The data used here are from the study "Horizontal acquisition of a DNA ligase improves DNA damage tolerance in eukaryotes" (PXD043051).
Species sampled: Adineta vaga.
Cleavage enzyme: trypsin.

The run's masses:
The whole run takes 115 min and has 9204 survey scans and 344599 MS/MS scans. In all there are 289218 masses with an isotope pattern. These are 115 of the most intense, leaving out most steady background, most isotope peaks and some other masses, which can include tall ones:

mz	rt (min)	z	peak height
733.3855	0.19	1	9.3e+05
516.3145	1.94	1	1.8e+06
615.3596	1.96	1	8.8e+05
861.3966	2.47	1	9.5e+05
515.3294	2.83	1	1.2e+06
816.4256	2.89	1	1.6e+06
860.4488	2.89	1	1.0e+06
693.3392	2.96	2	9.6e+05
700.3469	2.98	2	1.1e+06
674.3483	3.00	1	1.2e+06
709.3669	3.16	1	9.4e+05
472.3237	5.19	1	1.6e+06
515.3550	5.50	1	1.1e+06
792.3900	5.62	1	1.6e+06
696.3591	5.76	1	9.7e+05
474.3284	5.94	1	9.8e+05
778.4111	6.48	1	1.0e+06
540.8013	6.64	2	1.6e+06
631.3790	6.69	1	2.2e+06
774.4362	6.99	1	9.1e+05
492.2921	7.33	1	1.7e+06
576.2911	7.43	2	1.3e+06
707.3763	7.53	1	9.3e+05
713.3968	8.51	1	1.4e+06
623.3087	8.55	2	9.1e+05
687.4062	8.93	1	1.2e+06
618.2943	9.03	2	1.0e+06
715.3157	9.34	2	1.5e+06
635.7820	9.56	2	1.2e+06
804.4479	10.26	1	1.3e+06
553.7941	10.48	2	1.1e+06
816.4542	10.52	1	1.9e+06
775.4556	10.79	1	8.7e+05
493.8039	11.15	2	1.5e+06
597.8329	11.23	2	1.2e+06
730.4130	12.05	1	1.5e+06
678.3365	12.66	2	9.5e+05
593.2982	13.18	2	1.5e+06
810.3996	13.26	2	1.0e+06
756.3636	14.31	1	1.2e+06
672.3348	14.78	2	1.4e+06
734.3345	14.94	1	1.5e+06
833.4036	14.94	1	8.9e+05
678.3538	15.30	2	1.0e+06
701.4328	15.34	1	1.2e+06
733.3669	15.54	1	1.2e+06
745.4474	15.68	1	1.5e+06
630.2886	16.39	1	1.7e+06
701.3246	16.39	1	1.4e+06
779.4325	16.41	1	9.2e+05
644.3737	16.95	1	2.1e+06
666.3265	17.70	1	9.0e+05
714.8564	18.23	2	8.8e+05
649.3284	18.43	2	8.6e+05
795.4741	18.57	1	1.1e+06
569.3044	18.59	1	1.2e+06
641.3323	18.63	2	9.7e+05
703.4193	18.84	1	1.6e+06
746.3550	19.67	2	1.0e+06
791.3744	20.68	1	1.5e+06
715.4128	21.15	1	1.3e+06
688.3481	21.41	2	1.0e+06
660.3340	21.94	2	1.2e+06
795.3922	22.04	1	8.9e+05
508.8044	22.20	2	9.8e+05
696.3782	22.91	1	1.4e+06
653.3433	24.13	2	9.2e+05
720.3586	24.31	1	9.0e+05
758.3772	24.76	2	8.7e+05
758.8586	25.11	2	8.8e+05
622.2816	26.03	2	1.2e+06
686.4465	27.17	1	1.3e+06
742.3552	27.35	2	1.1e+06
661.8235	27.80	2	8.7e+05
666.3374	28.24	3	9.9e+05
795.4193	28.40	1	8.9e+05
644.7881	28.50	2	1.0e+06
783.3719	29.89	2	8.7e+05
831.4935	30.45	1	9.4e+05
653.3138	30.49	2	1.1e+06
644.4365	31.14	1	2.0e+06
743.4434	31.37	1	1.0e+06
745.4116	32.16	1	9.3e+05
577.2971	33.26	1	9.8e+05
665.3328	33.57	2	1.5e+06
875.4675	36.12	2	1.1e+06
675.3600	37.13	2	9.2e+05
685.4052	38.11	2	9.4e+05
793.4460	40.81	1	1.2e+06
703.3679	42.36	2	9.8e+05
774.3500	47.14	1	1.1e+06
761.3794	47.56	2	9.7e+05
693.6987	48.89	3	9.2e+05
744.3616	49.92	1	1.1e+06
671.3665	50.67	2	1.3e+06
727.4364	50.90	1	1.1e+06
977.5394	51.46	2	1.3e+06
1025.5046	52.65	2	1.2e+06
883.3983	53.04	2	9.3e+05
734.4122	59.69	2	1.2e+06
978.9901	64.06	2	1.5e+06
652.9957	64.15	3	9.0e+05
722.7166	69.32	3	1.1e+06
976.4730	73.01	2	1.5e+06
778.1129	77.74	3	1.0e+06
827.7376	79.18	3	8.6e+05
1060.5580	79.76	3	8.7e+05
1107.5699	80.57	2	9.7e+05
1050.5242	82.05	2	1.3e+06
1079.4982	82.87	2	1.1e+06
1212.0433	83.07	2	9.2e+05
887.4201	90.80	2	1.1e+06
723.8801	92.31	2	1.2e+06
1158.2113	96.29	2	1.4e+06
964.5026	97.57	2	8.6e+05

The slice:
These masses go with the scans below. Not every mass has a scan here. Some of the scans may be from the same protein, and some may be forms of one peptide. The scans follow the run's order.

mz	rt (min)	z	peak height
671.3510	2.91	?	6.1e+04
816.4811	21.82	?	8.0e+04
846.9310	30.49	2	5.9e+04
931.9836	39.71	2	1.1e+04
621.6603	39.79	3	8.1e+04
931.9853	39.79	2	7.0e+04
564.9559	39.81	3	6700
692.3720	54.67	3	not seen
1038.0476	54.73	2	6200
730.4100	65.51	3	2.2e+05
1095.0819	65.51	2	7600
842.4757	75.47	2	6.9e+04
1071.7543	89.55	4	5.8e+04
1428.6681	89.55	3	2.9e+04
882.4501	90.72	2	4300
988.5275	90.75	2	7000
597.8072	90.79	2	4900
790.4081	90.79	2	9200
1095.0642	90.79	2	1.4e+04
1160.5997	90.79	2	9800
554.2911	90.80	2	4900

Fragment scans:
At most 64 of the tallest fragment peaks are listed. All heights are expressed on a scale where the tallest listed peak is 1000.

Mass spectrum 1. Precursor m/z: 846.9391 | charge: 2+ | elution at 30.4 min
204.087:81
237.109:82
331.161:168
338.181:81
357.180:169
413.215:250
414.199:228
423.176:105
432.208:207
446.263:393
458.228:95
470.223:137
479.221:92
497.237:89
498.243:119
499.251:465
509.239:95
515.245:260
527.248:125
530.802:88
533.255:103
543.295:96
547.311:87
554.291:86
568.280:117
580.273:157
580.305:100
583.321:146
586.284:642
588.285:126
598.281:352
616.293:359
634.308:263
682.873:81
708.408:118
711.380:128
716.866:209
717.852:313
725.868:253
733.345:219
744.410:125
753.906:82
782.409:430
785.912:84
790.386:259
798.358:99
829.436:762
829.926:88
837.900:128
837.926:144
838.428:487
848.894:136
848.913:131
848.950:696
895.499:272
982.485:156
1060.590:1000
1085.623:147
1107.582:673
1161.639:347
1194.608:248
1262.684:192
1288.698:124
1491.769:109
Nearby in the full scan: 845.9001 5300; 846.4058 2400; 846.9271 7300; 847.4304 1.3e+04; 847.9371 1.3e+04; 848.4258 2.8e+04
Candidate: IEQQSPDIAQAVHEK, probability 50%; alternatively LEQQSPDIAQAVHEK, probability 50%
The sequence fits with Ile and with Leu.
What each peak is for the leading candidate:
1107.582,y10+
586.284,b5+
838.428,p-NH3++
499.251,b4+
782.409,y7+
895.499,y8+
790.386,y14++
725.868,y13++
413.215,y3+
1194.608,y11+
716.866,y13-H2O++
982.485,b9+
583.321,y5+
837.926,p-H2O++
711.380,y6+
568.280,b5-H2O+
798.358,b7+
554.291,y10++

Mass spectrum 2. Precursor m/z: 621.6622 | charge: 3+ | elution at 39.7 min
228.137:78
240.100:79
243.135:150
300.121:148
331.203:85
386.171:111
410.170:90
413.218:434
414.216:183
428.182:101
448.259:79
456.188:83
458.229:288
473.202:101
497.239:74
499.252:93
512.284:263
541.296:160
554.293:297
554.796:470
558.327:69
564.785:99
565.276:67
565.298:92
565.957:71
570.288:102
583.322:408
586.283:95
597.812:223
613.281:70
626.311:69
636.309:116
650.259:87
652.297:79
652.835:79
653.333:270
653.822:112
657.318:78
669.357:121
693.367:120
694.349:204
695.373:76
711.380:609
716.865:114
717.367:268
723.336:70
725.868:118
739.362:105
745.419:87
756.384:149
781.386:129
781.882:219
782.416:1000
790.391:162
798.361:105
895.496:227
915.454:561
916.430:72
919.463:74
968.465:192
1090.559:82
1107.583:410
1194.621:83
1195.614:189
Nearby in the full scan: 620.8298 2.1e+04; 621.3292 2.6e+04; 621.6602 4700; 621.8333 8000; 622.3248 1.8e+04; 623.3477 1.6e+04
Candidate: VAIEQQSPDIAQAVHEK, probability 50%; alternatively VALEQQSPDIAQAVHEK, probability 50%
The sequence fits with Ile and with Leu.
What each peak is for the leading candidate:
782.416,y7+
711.380,y6+
413.218,y3+
1107.583,y10+
583.322,y5+
554.293,y10++
653.333,y12-NH3++
512.284,y4+
895.496,y8+
597.812,y11++
781.882,y14-NH3++
694.349,y6-NH3+
968.465,b9+
790.391,y14++
541.296,b5+
243.135,internal-IE
756.384,b7+
300.121,internal-SPD
781.386,y14-H2O++
669.357,b6+
693.367,y6-H2O+
725.868,y13++
716.865,y13-H2O++
739.362,b7-NH3+
473.202,internal-EQQS
499.252,internal-IEQQ
1194.621,y11+
1090.559,y10-NH3+
448.259,y8++
652.835,y12-H2O++

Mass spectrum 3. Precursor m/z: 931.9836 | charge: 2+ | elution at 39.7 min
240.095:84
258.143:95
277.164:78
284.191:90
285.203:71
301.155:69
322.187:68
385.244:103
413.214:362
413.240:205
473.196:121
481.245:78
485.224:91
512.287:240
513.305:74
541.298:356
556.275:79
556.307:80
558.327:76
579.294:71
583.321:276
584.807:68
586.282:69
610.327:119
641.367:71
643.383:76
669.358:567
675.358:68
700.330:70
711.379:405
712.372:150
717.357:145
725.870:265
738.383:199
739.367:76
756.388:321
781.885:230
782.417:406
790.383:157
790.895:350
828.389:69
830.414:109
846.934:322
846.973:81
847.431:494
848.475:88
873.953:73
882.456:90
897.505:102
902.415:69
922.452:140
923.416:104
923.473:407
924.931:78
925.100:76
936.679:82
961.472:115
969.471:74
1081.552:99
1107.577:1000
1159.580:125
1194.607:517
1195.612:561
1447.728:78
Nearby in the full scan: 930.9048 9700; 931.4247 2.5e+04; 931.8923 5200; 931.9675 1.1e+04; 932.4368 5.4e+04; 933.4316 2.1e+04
Candidate: VAIEQQSPDIAQAVHEK, probability 50%; alternatively VALEQQSPDIAQAVHEK, probability 50%
The sequence fits with Ile and with Leu.
What each peak is for the leading candidate:
1107.577,y10+
669.358,b6+
1195.612,y11+ isotope
1194.607,y11+
847.431,y15++ isotope
923.473,p-NH3++
782.417,y7+
711.379,y6+
413.214,y3+
541.298,b5+
846.934,y15++
756.388,b7+
583.321,y5+
725.870,y13++
512.287,y4+
781.885,y14-NH3++
413.240,b4+
738.383,b7-H2O+
790.383,y14++
717.357,y13-NH3++
473.196,internal-EQQS
385.244,a4+
1081.552,b10+
258.143,y2-H2O+
882.456,y16++
739.367,b7-NH3+
513.305,a5+
641.367,a6+

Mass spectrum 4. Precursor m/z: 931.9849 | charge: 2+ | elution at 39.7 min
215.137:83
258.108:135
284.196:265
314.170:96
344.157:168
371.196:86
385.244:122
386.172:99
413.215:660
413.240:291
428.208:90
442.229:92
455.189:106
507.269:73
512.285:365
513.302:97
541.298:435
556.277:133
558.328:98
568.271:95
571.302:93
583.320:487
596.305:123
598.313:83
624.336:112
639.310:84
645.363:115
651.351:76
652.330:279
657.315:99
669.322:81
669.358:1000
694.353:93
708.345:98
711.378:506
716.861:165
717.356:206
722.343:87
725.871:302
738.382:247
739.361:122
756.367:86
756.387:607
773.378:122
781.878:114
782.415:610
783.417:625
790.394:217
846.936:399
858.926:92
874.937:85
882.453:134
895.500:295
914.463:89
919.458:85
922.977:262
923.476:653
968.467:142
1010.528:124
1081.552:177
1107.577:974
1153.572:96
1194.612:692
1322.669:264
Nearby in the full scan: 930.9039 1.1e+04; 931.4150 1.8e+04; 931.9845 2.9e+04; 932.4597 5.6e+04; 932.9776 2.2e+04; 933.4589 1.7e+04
Candidate: VAIEQQSPDIAQAVHEK, probability 50%; alternatively VALEQQSPDIAQAVHEK, probability 50%
The sequence fits with Ile and with Leu.
What each peak is for the leading candidate:
669.358,b6+
1107.577,y10+
1194.612,y11+
413.215,y3+
923.476,p-NH3++
782.415,y7+
756.387,b7+
711.378,y6+
583.320,y5+
541.298,b5+
846.936,y15++
512.285,y4+
725.871,y13++
895.500,y8+
413.240,b4+
652.330,b6-NH3+
284.196,b3+
1322.669,y12+
922.977,p-H2O++
738.382,b7-H2O+
790.394,y14++
717.356,y13-NH3++
1081.552,b10+
344.157,internal-QQS
716.861,y13-H2O++
968.467,b9+
258.108,internal-EQ
882.453,y16++
1010.528,y9+
596.305,internal-PDIAQA
739.361,b7-NH3+
385.244,a4+
781.878,y14-NH3++
513.302,a5+
314.170,internal-AIE
694.353,y6-NH3+
858.926,b16++
442.229,internal-AIEQ
651.351,b6-H2O+

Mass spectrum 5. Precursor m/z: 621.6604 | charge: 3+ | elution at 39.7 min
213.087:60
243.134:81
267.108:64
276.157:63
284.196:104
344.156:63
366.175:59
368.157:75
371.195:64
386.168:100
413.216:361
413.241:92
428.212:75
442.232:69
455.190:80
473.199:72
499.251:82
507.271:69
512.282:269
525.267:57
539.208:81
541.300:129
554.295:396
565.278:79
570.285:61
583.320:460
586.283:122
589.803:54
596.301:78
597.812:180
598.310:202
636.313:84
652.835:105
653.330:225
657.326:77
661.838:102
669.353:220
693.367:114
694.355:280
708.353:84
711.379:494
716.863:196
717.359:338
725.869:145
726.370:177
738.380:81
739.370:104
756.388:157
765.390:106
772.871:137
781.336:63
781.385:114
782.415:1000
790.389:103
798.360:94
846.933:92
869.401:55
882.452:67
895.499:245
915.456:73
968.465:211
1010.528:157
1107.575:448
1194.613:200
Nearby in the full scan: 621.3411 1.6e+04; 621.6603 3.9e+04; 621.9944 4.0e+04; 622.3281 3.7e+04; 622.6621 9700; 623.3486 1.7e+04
Candidate: VAIEQQSPDIAQAVHEK, probability 50%; alternatively VALEQQSPDIAQAVHEK, probability 50%
The sequence fits with Ile and with Leu.
What each peak is for the leading candidate:
782.415,y7+
711.379,y6+
583.320,y5+
1107.575,y10+
554.295,y10++
413.216,y3+
717.359,y13-NH3++
694.355,y6-NH3+
512.282,y4+
895.499,y8+
653.330,y12-NH3++
669.353,b6+
968.465,b9+
598.310,y11++ isotope
1194.613,y11+
716.863,y13-H2O++
597.812,y11++
726.370,y13++ isotope
1010.528,y9+
756.388,b7+
725.869,y13++
541.300,b5+
693.367,y6-H2O+
781.385,y14-H2O++
765.390,y7-NH3+
652.835,y12-H2O++
739.370,b7-NH3+
284.196,b3+
790.389,y14++
661.838,y12++
386.168,internal-EQQ
413.241,b4+
846.933,y15++
499.251,internal-IEQQ
738.380,b7-H2O+
243.134,internal-IE
596.301,internal-PDIAQA
368.157,internal-EQQ-H2O
428.212,internal-DIAQ
473.199,internal-EQQS
442.232,internal-AIEQ
882.452,y16++
371.195,internal-IEQ
267.108,internal-HE
344.156,internal-QQS
276.157,y2+
213.087,internal-PD
366.175,internal-VHE
525.267,internal-PDIAQ

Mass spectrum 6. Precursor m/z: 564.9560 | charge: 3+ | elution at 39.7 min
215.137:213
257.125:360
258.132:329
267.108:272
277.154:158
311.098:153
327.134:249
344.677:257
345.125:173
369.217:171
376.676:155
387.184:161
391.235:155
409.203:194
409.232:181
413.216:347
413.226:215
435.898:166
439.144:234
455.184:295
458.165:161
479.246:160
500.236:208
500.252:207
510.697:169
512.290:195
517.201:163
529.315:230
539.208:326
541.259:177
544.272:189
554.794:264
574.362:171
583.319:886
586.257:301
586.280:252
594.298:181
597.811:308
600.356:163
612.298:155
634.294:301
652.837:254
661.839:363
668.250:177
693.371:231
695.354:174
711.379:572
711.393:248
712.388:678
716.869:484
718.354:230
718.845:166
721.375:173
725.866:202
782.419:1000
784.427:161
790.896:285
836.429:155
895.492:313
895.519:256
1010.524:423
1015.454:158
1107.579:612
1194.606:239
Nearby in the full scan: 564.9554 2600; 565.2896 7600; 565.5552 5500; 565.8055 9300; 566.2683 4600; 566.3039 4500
Candidate: IEQQSPDIAQAVHEK, probability 50%; alternatively LEQQSPDIAQAVHEK, probability 50%
The sequence fits with Ile and with Leu.
What each peak is for the leading candidate:
782.419,y7+
583.319,y5+
1107.579,y10+
711.379,y6+
716.869,y13-H2O++
1010.524,y9+
661.839,y12++
257.125,internal-QQ
413.216,y3+
895.492,y8+
597.811,y11++
267.108,internal-HE
652.837,y12-H2O++
586.280,b5+
1194.606,y11+
693.371,y6-H2O+
215.137,a2+
725.866,y13++
512.290,y4+

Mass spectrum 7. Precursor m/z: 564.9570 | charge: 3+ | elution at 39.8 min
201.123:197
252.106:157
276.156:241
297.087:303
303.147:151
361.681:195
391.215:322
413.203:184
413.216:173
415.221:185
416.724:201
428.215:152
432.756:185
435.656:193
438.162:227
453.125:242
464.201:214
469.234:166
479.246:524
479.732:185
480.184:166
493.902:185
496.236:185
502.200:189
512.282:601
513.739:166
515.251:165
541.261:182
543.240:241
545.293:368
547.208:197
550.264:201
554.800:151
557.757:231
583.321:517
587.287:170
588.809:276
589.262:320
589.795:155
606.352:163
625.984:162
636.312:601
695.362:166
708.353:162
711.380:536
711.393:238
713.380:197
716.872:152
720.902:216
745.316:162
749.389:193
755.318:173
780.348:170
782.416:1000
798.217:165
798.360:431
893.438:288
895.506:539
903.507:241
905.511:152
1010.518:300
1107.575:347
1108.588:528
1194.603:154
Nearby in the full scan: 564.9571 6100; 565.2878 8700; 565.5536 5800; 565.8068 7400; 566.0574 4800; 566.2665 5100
Candidate: IEQQSPDIAQAVHEK, probability 50%; alternatively LEQQSPDIAQAVHEK, probability 50%
The sequence fits with Ile and with Leu.
What each peak is for the leading candidate:
782.416,y7+
512.282,y4+
895.506,y8+
711.380,y6+
583.321,y5+
798.360,b7+
545.293,y10-H2O++
1107.575,y10+
1010.518,y9+
893.438,b8-H2O+
588.809,y11-H2O++
276.156,y2+
413.203,internal-SPDI
413.216,y3+
780.348,b7-H2O+
1194.603,y11+
428.215,internal-DIAQ
716.872,y13-H2O++

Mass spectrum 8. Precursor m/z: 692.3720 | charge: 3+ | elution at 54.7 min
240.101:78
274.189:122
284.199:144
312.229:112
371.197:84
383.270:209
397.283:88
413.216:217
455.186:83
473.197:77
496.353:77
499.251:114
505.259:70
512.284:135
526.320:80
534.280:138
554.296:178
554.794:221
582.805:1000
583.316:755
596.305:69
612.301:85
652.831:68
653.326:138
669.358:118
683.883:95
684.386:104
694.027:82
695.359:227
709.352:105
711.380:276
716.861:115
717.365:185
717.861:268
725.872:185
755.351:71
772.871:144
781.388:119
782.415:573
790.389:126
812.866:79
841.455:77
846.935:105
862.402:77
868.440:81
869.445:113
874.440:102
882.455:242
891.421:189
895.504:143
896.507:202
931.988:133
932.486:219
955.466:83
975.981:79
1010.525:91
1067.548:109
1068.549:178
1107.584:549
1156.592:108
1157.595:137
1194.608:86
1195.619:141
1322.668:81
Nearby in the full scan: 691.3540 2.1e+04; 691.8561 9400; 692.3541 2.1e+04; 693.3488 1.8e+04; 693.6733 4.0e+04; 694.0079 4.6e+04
Candidate: VLVAIEQQSPDIAQAVHEK, probability 50%; alternatively VLVALEQQSPDIAQAVHEK, probability 50%
The sequence fits with Ile and with Leu.
What each peak is for the leading candidate:
583.316,y5+
782.415,y7+
1107.584,y10+
711.380,y6+
717.861,y13-NH3++ isotope
882.455,y16++
554.794,y10++ isotope
932.486,y17++ isotope
413.216,y3+
383.270,b4+
717.365,y13-NH3++
725.872,y13++
554.296,y10++
284.199,internal-LVA
895.504,y8+
653.326,y12-NH3++
512.284,y4+
931.988,y17++
790.389,y14++
781.388,y14-H2O++
716.861,y13-H2O++
499.251,internal-IEQQ
312.229,b3+
846.935,y15++
1010.525,y9+
397.283,internal-LVAI
1194.608,y11+
371.197,internal-IEQ
1322.668,y12+
496.353,b5+
473.197,internal-EQQS
596.305,internal-PDIAQA
652.831,y12-H2O++

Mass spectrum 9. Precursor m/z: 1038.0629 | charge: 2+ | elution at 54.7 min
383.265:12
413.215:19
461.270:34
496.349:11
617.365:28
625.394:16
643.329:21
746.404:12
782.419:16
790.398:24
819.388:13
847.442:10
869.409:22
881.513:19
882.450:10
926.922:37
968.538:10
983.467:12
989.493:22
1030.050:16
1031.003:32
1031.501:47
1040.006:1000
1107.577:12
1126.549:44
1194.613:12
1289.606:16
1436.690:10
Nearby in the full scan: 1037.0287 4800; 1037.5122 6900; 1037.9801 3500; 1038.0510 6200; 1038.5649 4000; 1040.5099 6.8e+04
Candidate: VLVAIEQQSPDIAQAVHEK, probability 45%; alternatively VLVALEQQSPDIAQAVHEK, probability 45%
The sequence fits with Ile and with Leu.
What each peak is for the leading candidate:
790.398,y14++
881.513,b8+
413.215,y3+
625.394,b6+
782.419,y7+
1194.613,y11+
1107.577,y10+
383.265,b4+
496.349,b5+
968.538,b9+
882.450,y16++

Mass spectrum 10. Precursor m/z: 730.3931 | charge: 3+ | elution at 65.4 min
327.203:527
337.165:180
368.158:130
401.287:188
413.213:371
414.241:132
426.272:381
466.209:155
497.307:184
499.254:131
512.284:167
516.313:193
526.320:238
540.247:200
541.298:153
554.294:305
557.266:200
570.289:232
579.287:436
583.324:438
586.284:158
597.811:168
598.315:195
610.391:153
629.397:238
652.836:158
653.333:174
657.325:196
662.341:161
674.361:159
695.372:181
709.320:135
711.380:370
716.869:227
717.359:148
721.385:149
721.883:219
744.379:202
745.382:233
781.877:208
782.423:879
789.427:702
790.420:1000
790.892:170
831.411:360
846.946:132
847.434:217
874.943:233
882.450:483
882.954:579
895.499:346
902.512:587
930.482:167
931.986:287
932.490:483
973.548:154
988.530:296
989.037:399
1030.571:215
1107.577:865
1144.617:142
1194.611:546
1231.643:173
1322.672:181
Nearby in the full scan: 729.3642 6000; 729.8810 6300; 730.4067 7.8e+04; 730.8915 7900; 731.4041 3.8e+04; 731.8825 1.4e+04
Candidate: NVLVAIEQQSPDIAQAVHEK, probability 50%; alternatively NVLVALEQQSPDIAQAVHEK, probability 50%
The sequence fits with Ile and with Leu.
What each peak is for the leading candidate:
782.423,y7+
1107.577,y10+
882.954,y16++ isotope
1194.611,y11+
327.203,b3+
882.450,y16++
932.490,y17++ isotope
583.324,y5+
989.037,y18++ isotope
426.272,b4+
413.213,y3+
711.380,y6+
895.499,y8+
554.294,y10++
988.530,y18++
931.986,y17++
716.869,y13-H2O++
781.877,y14-NH3++
598.315,y11++ isotope
497.307,b5+
1322.672,y12+
653.333,y12-NH3++
597.811,y11++
512.284,y4+
652.836,y12-H2O++
610.391,b6+
717.359,y13-NH3++
499.254,internal-IEQQ

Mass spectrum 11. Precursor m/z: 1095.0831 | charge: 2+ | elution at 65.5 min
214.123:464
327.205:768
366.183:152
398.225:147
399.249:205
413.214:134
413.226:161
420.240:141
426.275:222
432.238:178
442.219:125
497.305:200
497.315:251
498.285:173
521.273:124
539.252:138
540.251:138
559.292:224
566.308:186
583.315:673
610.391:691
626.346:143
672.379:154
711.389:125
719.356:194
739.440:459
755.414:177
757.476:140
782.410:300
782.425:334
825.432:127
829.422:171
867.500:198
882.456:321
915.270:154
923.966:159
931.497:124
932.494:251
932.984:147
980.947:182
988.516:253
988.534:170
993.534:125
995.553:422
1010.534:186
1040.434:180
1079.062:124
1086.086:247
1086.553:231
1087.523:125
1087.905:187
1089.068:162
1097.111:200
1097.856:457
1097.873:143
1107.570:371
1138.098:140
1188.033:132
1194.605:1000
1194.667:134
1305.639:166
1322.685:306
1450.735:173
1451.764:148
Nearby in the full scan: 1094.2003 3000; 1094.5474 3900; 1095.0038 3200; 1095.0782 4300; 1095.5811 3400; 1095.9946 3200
Candidate: NVLVAIEQQSPDIAQAVHEK, probability 50%; alternatively NVLVALEQQSPDIAQAVHEK, probability 50%
The sequence fits with Ile and with Leu.
What each peak is for the leading candidate:
1194.605,y11+
327.205,b3+
610.391,b6+
583.315,y5+
214.123,b2+
739.440,b7+
995.553,b9+
1107.570,y10+
882.456,y16++
1322.685,y12+
782.410,y7+
1086.086,p-H2O++
1086.553,p-NH3++
426.275,b4+
497.305,b5+
867.500,b8+
1010.534,y9+
1450.735,y13+
988.534,y18++
1305.639,y12-NH3+
413.214,y3+
711.389,y6+

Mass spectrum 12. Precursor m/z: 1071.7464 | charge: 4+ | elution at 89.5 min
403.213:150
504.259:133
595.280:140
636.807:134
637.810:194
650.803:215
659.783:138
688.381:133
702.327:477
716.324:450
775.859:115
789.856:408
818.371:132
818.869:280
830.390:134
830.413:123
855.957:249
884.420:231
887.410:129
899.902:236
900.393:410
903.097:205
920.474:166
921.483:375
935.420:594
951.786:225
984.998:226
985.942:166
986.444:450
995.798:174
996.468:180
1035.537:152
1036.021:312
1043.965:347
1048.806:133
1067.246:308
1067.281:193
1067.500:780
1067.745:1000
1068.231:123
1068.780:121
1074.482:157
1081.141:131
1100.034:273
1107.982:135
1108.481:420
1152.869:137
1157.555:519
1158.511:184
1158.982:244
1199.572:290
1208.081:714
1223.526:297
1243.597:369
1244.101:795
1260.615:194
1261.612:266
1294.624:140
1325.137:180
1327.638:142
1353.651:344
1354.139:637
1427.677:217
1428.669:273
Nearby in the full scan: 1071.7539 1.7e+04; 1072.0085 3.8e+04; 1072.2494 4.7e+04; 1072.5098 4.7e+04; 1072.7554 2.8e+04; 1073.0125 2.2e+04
Candidate: unidentified

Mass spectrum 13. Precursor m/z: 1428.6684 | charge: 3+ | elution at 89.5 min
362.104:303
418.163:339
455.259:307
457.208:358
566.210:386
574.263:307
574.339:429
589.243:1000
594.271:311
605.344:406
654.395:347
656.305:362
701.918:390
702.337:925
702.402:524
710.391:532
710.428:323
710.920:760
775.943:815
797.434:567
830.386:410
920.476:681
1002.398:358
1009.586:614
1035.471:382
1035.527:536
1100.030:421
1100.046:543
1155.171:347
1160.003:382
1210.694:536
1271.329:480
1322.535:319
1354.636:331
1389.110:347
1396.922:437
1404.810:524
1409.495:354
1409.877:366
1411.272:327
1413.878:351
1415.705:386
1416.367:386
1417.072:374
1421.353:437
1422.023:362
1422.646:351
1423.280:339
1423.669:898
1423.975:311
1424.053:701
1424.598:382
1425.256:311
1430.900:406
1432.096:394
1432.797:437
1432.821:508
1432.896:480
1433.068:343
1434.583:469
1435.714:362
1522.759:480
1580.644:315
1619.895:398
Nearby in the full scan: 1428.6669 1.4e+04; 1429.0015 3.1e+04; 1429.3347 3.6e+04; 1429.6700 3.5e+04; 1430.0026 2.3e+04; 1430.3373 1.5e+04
Candidate: KADED[Methyl]IGAGDQGLM[Oxidation]FGYATDETEEC[Carbamidomethyl]MPLTVVLSHQLNAK, probability 5%; alternatively KADEDIGAGD[Methyl]QGLM[Oxidation]FGYATDETEEC[Carbamidomethyl]MPLTVVLSHQLNAK, probability 5%; alternatively KADEDIGAGDQGLM[Oxidation]FGYATD[Methyl]ETEEC[Carbamidomethyl]MPLTVVLSHQLNAK, probability 5%; alternatively KAD[Methyl]EDIGAGDQGLM[Oxidation]FGYATDETEEC[Carbamidomethyl]MPLTVVLSHQLNAK, probability 5%; alternatively another sequence or form, probability 80%
The site of the modification is ambiguous.
What each peak is for the leading candidate:
775.943,y14++
1424.053,b26-H2O++
920.476,y16++
1009.586,y9+
797.434,y7+
1100.046,y19++
1035.527,y18++
710.391,y6+
605.344,y11++
701.918,y13-NH3++
1422.646,p-H2O+++
1433.068,b26++
710.428,y13++

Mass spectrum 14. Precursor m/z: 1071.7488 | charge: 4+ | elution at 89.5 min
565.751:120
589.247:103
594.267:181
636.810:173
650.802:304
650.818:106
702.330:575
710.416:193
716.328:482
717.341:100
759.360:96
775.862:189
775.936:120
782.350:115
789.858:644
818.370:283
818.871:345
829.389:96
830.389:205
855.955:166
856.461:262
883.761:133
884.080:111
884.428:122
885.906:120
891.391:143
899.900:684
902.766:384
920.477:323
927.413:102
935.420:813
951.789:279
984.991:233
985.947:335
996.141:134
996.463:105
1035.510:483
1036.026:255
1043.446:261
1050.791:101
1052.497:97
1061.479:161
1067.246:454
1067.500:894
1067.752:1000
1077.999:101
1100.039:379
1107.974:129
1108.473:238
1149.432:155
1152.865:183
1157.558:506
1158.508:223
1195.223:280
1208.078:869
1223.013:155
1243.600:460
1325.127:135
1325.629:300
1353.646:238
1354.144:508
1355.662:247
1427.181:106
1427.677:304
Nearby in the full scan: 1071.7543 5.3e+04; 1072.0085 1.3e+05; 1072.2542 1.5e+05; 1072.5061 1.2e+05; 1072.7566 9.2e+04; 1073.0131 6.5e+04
Candidate: KADED[Methyl]IGAGDQGLM[Oxidation]FGYATDETEEC[Carbamidomethyl]MPLTVVLSHQLNAK, probability 10%; alternatively KADEDIGAGD[Methyl]QGLM[Oxidation]FGYATDETEEC[Carbamidomethyl]MPLTVVLSHQLNAK, probability 10%; alternatively KAD[Methyl]EDIGAGDQGLM[Oxidation]FGYATDETEEC[Carbamidomethyl]MPLTVVLSHQLNAK, probability 10%; alternatively KADE[Methyl]DIGAGDQGLM[Oxidation]FGYATDETEEC[Carbamidomethyl]MPLTVVLSHQLNAK, probability 5%; alternatively another sequence or form, probability 65%
The site of the modification is ambiguous.
What each peak is for the leading candidate:
1067.752,p-NH3++++ isotope
1067.500,p-NH3++++
1208.078,y21++
935.420,b18++
899.900,b17++
789.858,b15++
1354.144,y24++ isotope
1157.558,y20++
1035.510,y18++
716.328,b14++
1243.600,y22++
1067.246,p-H2O++++
902.766,y24+++
1100.039,y19++
818.871,b16++ isotope
985.947,b19++
920.477,y16++
1427.677,y25++ isotope
1325.629,y23++ isotope
818.370,b16++
951.789,y25+++
856.461,y15++ isotope
1043.446,b20++
1108.473,b21++ isotope
1353.646,y24++
984.991,y17++
1158.508,b22++
710.416,y13++
855.955,y15++
1223.013,b23++
891.391,b17-NH3++
1325.127,y23++
883.761,y23+++
1107.974,b21++
775.936,y14++
1427.181,y25++
829.389,y22+++

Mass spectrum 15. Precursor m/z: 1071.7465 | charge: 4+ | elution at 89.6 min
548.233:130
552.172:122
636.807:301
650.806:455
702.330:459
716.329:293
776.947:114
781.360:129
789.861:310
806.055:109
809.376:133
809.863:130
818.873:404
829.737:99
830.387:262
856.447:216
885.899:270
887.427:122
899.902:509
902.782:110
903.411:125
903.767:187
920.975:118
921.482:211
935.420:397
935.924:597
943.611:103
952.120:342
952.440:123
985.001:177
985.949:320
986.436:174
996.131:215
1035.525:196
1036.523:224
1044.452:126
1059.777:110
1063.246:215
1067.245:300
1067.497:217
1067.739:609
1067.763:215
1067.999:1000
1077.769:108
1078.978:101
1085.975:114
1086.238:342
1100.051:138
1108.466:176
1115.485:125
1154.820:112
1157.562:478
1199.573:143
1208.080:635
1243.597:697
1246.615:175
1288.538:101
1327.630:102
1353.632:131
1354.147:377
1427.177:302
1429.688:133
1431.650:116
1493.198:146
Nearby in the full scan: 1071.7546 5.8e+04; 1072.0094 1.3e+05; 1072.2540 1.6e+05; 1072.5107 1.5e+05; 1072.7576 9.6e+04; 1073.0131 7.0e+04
Candidate: KAD[Methyl]EDIGAGDQGLM[Oxidation]FGYATDETEEC[Carbamidomethyl]MPLTVVLSHQLNAK, probability 10%; alternatively KADED[Methyl]IGAGDQGLM[Oxidation]FGYATDETEEC[Carbamidomethyl]MPLTVVLSHQLNAK, probability 10%; alternatively KADEDIGAGD[Methyl]QGLM[Oxidation]FGYATDETEEC[Carbamidomethyl]MPLTVVLSHQLNAK, probability 10%; alternatively KADE[Methyl]DIGAGDQGLM[Oxidation]FGYATDETEEC[Carbamidomethyl]MPLTVVLSHQLNAK, probability 5%; alternatively another sequence or form, probability 65%
The site of the modification is ambiguous.
What each peak is for the leading candidate:
1067.999,p-NH3++++ 2nd isotope
1243.597,y22++
1208.080,y21++
1067.739,p-NH3++++ isotope
935.924,b18++ isotope
899.902,b17++
1157.562,y20++
935.420,b18++
985.949,b19++
789.861,b15++
1427.177,y25++
1067.245,p-H2O++++
716.329,b14++
1067.497,p-NH3++++
1035.525,y18++
985.001,y17++
986.436,b10+
1199.573,y21-NH3++
1100.051,y19++
809.376,b16-H2O++
1353.632,y24++
809.863,b16-NH3++
781.360,b15-NH3++
1431.650,b14+

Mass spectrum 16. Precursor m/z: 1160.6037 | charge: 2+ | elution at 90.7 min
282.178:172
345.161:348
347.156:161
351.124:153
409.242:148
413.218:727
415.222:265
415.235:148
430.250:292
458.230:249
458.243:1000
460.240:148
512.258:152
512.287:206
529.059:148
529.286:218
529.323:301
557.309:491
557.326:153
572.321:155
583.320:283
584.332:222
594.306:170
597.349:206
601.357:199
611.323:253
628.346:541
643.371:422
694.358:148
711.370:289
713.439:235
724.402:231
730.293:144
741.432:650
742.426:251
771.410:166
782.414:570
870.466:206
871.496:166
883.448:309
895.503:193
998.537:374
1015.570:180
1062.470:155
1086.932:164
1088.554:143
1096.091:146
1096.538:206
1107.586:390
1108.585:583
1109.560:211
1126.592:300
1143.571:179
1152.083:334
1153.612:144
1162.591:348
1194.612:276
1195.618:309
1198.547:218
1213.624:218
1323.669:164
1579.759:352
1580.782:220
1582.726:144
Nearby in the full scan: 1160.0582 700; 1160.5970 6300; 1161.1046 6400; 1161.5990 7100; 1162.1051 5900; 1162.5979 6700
Candidate: MNVLVAIEQQSPDIAQAVHEK, probability 50%; alternatively MNVLVALEQQSPDIAQAVHEK, probability 50%
The sequence fits with Ile and with Leu.
What each peak is for the leading candidate:
458.243,b4+
413.218,y3+
741.432,b7+
1108.585,b10-H2O+
782.414,y7+
628.346,b6+
557.309,b5+
1107.586,y10+
998.537,b9+
1579.759,y14+
345.161,b3+
1152.083,p-NH3++
1195.618,b11-H2O+
1126.592,b10+
430.250,a4+
711.370,y6+
583.320,y5+
1194.612,y11+
611.323,b6-NH3+
713.439,a7+
724.402,b7-NH3+
1213.624,b11+
1109.560,b10-NH3+
512.287,y4+
870.466,b8+
895.503,y8+
694.358,y6-NH3+

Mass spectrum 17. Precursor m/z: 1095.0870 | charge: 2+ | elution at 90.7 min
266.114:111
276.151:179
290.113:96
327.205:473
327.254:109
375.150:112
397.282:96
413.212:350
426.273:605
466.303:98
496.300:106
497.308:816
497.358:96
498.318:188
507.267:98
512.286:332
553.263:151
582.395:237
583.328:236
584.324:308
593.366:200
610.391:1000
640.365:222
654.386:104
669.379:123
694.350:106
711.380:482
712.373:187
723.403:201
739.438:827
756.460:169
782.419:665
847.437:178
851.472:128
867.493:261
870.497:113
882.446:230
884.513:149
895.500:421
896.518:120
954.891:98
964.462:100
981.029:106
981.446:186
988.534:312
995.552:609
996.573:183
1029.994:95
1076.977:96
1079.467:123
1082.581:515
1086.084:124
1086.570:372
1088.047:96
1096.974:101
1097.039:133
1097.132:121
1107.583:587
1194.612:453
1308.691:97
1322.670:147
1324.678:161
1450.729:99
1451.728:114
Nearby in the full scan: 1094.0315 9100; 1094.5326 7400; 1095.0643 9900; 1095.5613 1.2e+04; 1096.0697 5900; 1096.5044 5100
Candidate: NVLVAIEQQSPDIAQAVHEK, probability 50%; alternatively NVLVALEQQSPDIAQAVHEK, probability 50%
The sequence fits with Ile and with Leu.
What each peak is for the leading candidate:
610.391,b6+
739.438,b7+
497.308,b5+
782.419,y7+
995.552,b9+
426.273,b4+
1107.583,y10+
1082.581,b10+
711.380,y6+
327.205,b3+
1194.612,y11+
895.500,y8+
1086.570,p-NH3++
413.212,y3+
512.286,y4+
988.534,y18++
867.493,b8+
582.395,a6+
583.328,y5+
882.446,y16++
593.366,b6-NH3+
276.151,y2+
1322.670,y12+
1086.084,p-H2O++
1451.728,y13+ isotope
694.350,y6-NH3+
1450.729,y13+
397.282,internal-LVAI

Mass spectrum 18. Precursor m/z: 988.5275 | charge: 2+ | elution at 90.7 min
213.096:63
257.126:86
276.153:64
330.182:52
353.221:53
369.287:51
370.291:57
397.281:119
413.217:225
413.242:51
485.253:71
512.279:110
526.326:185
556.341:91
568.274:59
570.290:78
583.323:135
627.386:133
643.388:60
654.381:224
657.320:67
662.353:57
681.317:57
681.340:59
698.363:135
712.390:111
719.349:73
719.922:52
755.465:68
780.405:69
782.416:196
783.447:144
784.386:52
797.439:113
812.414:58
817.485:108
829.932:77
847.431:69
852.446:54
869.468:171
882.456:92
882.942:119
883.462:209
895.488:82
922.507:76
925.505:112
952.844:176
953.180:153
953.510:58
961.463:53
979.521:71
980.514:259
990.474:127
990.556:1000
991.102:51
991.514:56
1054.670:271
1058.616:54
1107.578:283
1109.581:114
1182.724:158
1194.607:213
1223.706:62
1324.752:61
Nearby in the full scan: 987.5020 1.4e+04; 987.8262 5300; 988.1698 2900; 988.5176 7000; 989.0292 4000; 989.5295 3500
Candidate: LVAIEQQSPDIAQAVHEK, probability 50%; alternatively LVALEQQSPDIAQAVHEK, probability 50%
The sequence fits with Ile and with Leu.
What each peak is for the leading candidate:
1107.578,y10+
413.217,y3+
654.381,b6+
1194.607,y11+
782.416,y7+
526.326,b5+
869.468,b8+
583.323,y5+
397.281,b4+
512.279,y4+
882.456,y16++
895.488,y8+
979.521,p-H2O++
276.153,y2+
852.446,b8-NH3+
369.287,a4+

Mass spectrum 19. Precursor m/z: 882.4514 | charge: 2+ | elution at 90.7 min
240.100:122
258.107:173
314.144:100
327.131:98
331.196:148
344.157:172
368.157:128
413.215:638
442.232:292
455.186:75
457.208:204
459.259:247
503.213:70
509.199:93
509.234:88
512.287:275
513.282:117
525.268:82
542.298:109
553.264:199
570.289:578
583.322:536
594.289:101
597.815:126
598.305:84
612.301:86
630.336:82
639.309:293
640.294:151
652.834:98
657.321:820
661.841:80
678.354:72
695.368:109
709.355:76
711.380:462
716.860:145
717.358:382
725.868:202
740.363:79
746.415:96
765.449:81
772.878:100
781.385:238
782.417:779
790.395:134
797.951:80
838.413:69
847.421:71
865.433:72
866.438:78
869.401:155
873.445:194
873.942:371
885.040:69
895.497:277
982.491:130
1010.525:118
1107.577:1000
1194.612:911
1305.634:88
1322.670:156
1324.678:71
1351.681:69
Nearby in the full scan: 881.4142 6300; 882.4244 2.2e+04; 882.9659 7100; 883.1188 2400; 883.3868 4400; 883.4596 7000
Candidate: AIEQQSPDIAQAVHEK, probability 50%; alternatively ALEQQSPDIAQAVHEK, probability 50%
The sequence fits with Ile and with Leu.
What each peak is for the leading candidate:
1107.577,y10+
1194.612,y11+
657.321,b6+
782.417,y7+
413.215,y3+
570.289,b5+
583.322,y5+
711.380,y6+
717.358,y13-NH3++
873.942,p-NH3++
639.309,b6-H2O+
442.232,b4+
895.497,y8+
512.287,y4+
781.385,y14-H2O++
725.868,y13++
553.264,b5-NH3+
873.445,p-H2O++
258.107,internal-EQ
344.157,internal-QQS
1322.670,y12+
869.401,b8+
640.294,b6-NH3+
716.860,y13-H2O++
790.395,y14++
982.491,b9+
597.815,y11++
240.100,internal-EQ-H2O
1010.525,y9+
542.298,a5+
652.834,y12-H2O++
1305.634,y12-NH3+
525.268,internal-PDIAQ
661.841,y12++
838.413,y15-NH3++
1351.681,b13+

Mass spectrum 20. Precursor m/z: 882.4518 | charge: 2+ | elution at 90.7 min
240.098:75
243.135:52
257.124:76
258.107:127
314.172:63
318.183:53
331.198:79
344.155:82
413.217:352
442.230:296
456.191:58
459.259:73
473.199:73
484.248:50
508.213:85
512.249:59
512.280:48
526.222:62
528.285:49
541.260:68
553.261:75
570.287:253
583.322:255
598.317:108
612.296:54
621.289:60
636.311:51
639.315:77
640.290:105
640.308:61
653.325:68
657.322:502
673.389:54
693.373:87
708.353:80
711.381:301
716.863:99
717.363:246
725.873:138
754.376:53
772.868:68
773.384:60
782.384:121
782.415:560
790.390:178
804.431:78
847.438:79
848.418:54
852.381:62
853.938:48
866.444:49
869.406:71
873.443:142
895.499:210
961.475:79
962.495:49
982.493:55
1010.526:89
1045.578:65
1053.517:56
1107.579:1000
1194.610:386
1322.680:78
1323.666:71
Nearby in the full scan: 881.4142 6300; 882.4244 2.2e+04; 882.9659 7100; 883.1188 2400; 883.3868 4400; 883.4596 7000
Candidate: AIEQQSPDIAQAVHEK, probability 50%; alternatively ALEQQSPDIAQAVHEK, probability 50%
The sequence fits with Ile and with Leu.
What each peak is for the leading candidate:
1107.579,y10+
782.415,y7+
657.322,b6+
1194.610,y11+
413.217,y3+
711.381,y6+
442.230,b4+
583.322,y5+
570.287,b5+
717.363,y13-NH3++
895.499,y8+
790.390,y14++
873.443,p-H2O++
725.873,y13++
258.107,internal-EQ
640.290,b6-NH3+
716.863,y13-H2O++
1010.526,y9+
693.373,y6-H2O+
344.155,internal-QQS
1322.680,y12+
639.315,b6-H2O+
257.124,internal-QQ
240.098,internal-EQ-H2O
553.261,b5-NH3+
473.199,internal-EQQS
869.406,b8+
653.325,y12-NH3++
314.172,b3+
852.381,b8-NH3+
1053.517,b10+
982.493,b9+
754.376,b7+
243.135,internal-IE
512.280,y4+

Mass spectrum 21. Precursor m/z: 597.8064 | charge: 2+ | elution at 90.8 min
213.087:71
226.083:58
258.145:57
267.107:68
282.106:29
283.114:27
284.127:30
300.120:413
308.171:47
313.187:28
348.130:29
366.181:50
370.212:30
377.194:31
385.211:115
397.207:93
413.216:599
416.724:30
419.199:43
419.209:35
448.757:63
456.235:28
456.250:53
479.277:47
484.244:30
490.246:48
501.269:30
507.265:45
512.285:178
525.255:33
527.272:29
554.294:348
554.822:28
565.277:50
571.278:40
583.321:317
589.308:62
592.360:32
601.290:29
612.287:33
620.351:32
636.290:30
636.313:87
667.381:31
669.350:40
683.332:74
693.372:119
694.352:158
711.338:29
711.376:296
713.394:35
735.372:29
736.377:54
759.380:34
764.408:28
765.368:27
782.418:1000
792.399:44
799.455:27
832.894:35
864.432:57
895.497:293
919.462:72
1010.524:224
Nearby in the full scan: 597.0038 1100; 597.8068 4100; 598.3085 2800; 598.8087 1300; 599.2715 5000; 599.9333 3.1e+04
Candidate: SPDIAQAVHEK, probability 99%
What each peak is:
782.418,b8+
413.216,y3+
300.120,b3+
554.294,y10++
583.321,y5+
711.376,y6+
895.497,y8+
1010.524,y9+
512.285,y4+
694.352,y6-NH3+
693.372,y6-H2O+
397.207,internal-PDIA
683.332,b7+
919.462,b9+
213.087,internal-PD
267.107,internal-HE
258.145,y2-H2O+
308.171,internal-AVH
612.287,b6+
370.212,internal-AQAV
484.244,b5+
282.106,b3-H2O+
764.408,b8-H2O+
313.187,internal-IAQ
765.368,b8-NH3+

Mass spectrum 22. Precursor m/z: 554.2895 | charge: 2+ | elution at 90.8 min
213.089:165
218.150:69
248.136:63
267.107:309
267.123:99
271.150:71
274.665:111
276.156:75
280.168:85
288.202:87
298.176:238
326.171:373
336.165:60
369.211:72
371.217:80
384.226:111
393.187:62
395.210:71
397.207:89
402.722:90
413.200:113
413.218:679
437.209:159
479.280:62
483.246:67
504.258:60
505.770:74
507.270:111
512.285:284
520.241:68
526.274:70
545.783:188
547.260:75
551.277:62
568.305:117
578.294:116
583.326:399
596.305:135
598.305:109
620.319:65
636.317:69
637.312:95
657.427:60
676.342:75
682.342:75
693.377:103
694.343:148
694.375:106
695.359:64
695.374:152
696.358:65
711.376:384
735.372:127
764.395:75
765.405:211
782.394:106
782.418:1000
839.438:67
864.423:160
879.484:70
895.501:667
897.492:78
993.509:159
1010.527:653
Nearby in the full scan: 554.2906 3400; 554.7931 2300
Compared with scan 21, the neutral mass is about 87.03 Da lighter. The two peak together, so the shorter may have broken off the longer in the ion source. The peaks in common include scan 21's y3+, y4+, y5+, y6+, y8+ and y9+. Moved by the same mass: that scan's b3+ to 213.089 (b2+ here), b5+ to 397.207 (b4+ here), b7+ to 596.305 (b6+ here), b8+ to 695.374 (b7+ here).
Candidate: PDIAQAVHEK, probability 99%
What each peak is:
782.418,y7+
413.218,y3+
895.501,y8+
1010.527,y9+
583.326,y5+
711.376,y6+
326.171,b3+
512.285,y4+
298.176,a3+
545.783,p-NH3++
213.089,b2+
993.509,y9-NH3+
695.374,b7+
694.343,y6-NH3+
596.305,b6+
578.294,b6-H2O+
384.226,internal-IAQA
693.377,y6-H2O+
397.207,b4+
764.395,y7-H2O+
276.156,y2+
505.770,y9++
395.210,y3-H2O+

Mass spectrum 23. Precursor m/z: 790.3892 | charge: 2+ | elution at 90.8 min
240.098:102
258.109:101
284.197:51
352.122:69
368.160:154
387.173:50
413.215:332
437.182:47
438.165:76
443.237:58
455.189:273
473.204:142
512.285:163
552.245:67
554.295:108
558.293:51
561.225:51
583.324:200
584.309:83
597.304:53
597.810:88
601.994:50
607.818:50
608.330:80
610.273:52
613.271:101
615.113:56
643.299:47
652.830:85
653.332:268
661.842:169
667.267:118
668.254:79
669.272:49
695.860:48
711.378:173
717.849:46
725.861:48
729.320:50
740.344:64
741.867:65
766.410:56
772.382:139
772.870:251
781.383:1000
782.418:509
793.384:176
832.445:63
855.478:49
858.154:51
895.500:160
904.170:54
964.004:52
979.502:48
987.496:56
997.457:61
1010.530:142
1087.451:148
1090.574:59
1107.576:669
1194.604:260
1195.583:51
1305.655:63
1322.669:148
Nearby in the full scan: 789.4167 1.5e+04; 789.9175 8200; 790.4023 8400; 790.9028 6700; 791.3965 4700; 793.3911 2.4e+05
Against scan 21, this peptide measures about 385.17 Da heavier. The two peak together, so the shorter may have broken off the longer in the ion source. The peaks in common include that scan's y3+, y4+, y5+, y6+, y8+, y9+ and y10++. Moved by the same mass: that scan's b6+ to 997.457 (b9+ here).
Candidate: EQQSPDIAQAVHEK, probability 99%
What each peak is:
781.383,p-H2O++
1107.576,y10+
782.418,y7+
413.215,y3+
455.189,b4-H2O+
653.332,y12-NH3++
1194.604,y11+
583.324,y5+
711.378,y6+
661.842,y12++
512.285,y4+
895.500,y8+
368.160,b3-H2O+
1322.669,y12+
473.204,b4+
1010.530,y9+
667.267,b6-H2O+
554.295,y10++
240.098,b2-H2O+
258.109,b2+
597.810,y11++
652.830,y12-H2O++
668.254,b6-NH3+
552.245,b5-H2O+
1305.655,y12-NH3+
997.457,b9+
725.861,y13++

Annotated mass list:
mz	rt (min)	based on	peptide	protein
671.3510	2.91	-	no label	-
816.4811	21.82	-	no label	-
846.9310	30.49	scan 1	IEQQSPDIAQAVHEK (I or L uncertain)	S-adenosylmethionine synthase (A0A815ZK50)
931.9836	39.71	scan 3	VAIEQQSPDIAQAVHEK (I or L uncertain)	S-adenosylmethionine synthase (A0A815ZK50)
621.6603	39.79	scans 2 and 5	VAIEQQSPDIAQAVHEK (I or L uncertain)	S-adenosylmethionine synthase (A0A815ZK50)
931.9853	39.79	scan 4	VAIEQQSPDIAQAVHEK (I or L uncertain)	S-adenosylmethionine synthase (A0A815ZK50)
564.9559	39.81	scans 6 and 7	IEQQSPDIAQAVHEK (I or L uncertain)	S-adenosylmethionine synthase (A0A815ZK50)
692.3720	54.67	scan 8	VLVAIEQQSPDIAQAVHEK (I or L uncertain)	S-adenosylmethionine synthase (A0A815ZK50)
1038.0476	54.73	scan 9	VLVAIEQQSPDIAQAVHEK (I or L uncertain)	S-adenosylmethionine synthase (A0A815ZK50)
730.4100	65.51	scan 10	NVLVAIEQQSPDIAQAVHEK (I or L uncertain)	S-adenosylmethionine synthase (A0A815ZK50)
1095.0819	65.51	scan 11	NVLVAIEQQSPDIAQAVHEK (I or L uncertain)	S-adenosylmethionine synthase (A0A815ZK50)
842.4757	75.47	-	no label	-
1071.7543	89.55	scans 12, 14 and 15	KAD[Methyl]EDIGAGDQGLM[Oxidation]FGYATDETEEC[Carbamidomethyl]MPLTVVLSHQLNAK (only a guess)	S-adenosylmethionine synthase (A0A815ZK50), if the peptide is right
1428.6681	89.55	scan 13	KADED[Methyl]IGAGDQGLM[Oxidation]FGYATDETEEC[Carbamidomethyl]MPLTVVLSHQLNAK (only a guess)	S-adenosylmethionine synthase (A0A815ZK50), if the peptide is right
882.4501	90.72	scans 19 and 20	AIEQQSPDIAQAVHEK (I or L uncertain)	S-adenosylmethionine synthase (A0A815ZK50)
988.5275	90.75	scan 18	LVAIEQQSPDIAQAVHEK (I or L uncertain)	S-adenosylmethionine synthase (A0A815ZK50)
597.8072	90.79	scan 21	SPDIAQAVHEK	S-adenosylmethionine synthase (A0A815ZK50)
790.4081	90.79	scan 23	EQQSPDIAQAVHEK	S-adenosylmethionine synthase (A0A815ZK50)
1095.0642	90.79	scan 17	NVLVAIEQQSPDIAQAVHEK (I or L uncertain)	S-adenosylmethionine synthase (A0A815ZK50)
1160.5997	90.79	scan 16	MNVLVAIEQQSPDIAQAVHEK (I or L uncertain)	S-adenosylmethionine synthase (A0A815ZK50)
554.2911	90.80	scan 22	PDIAQAVHEK	S-adenosylmethionine synthase (A0A815ZK50)

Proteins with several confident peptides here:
- Scans 1, 2, 3, 4, 5, 6, 7, 8, 9, 10, 11, 16, 17, 18, 19, 20, 21, 22 and 23: 10 peptides of S-adenosylmethionine synthase (BJG266_LOCUS49016, A0A815ZK50, Adineta steineri). These scans cover residues 97-117 of its 383 residues. Scans 13, 14 and 15 may belong here too.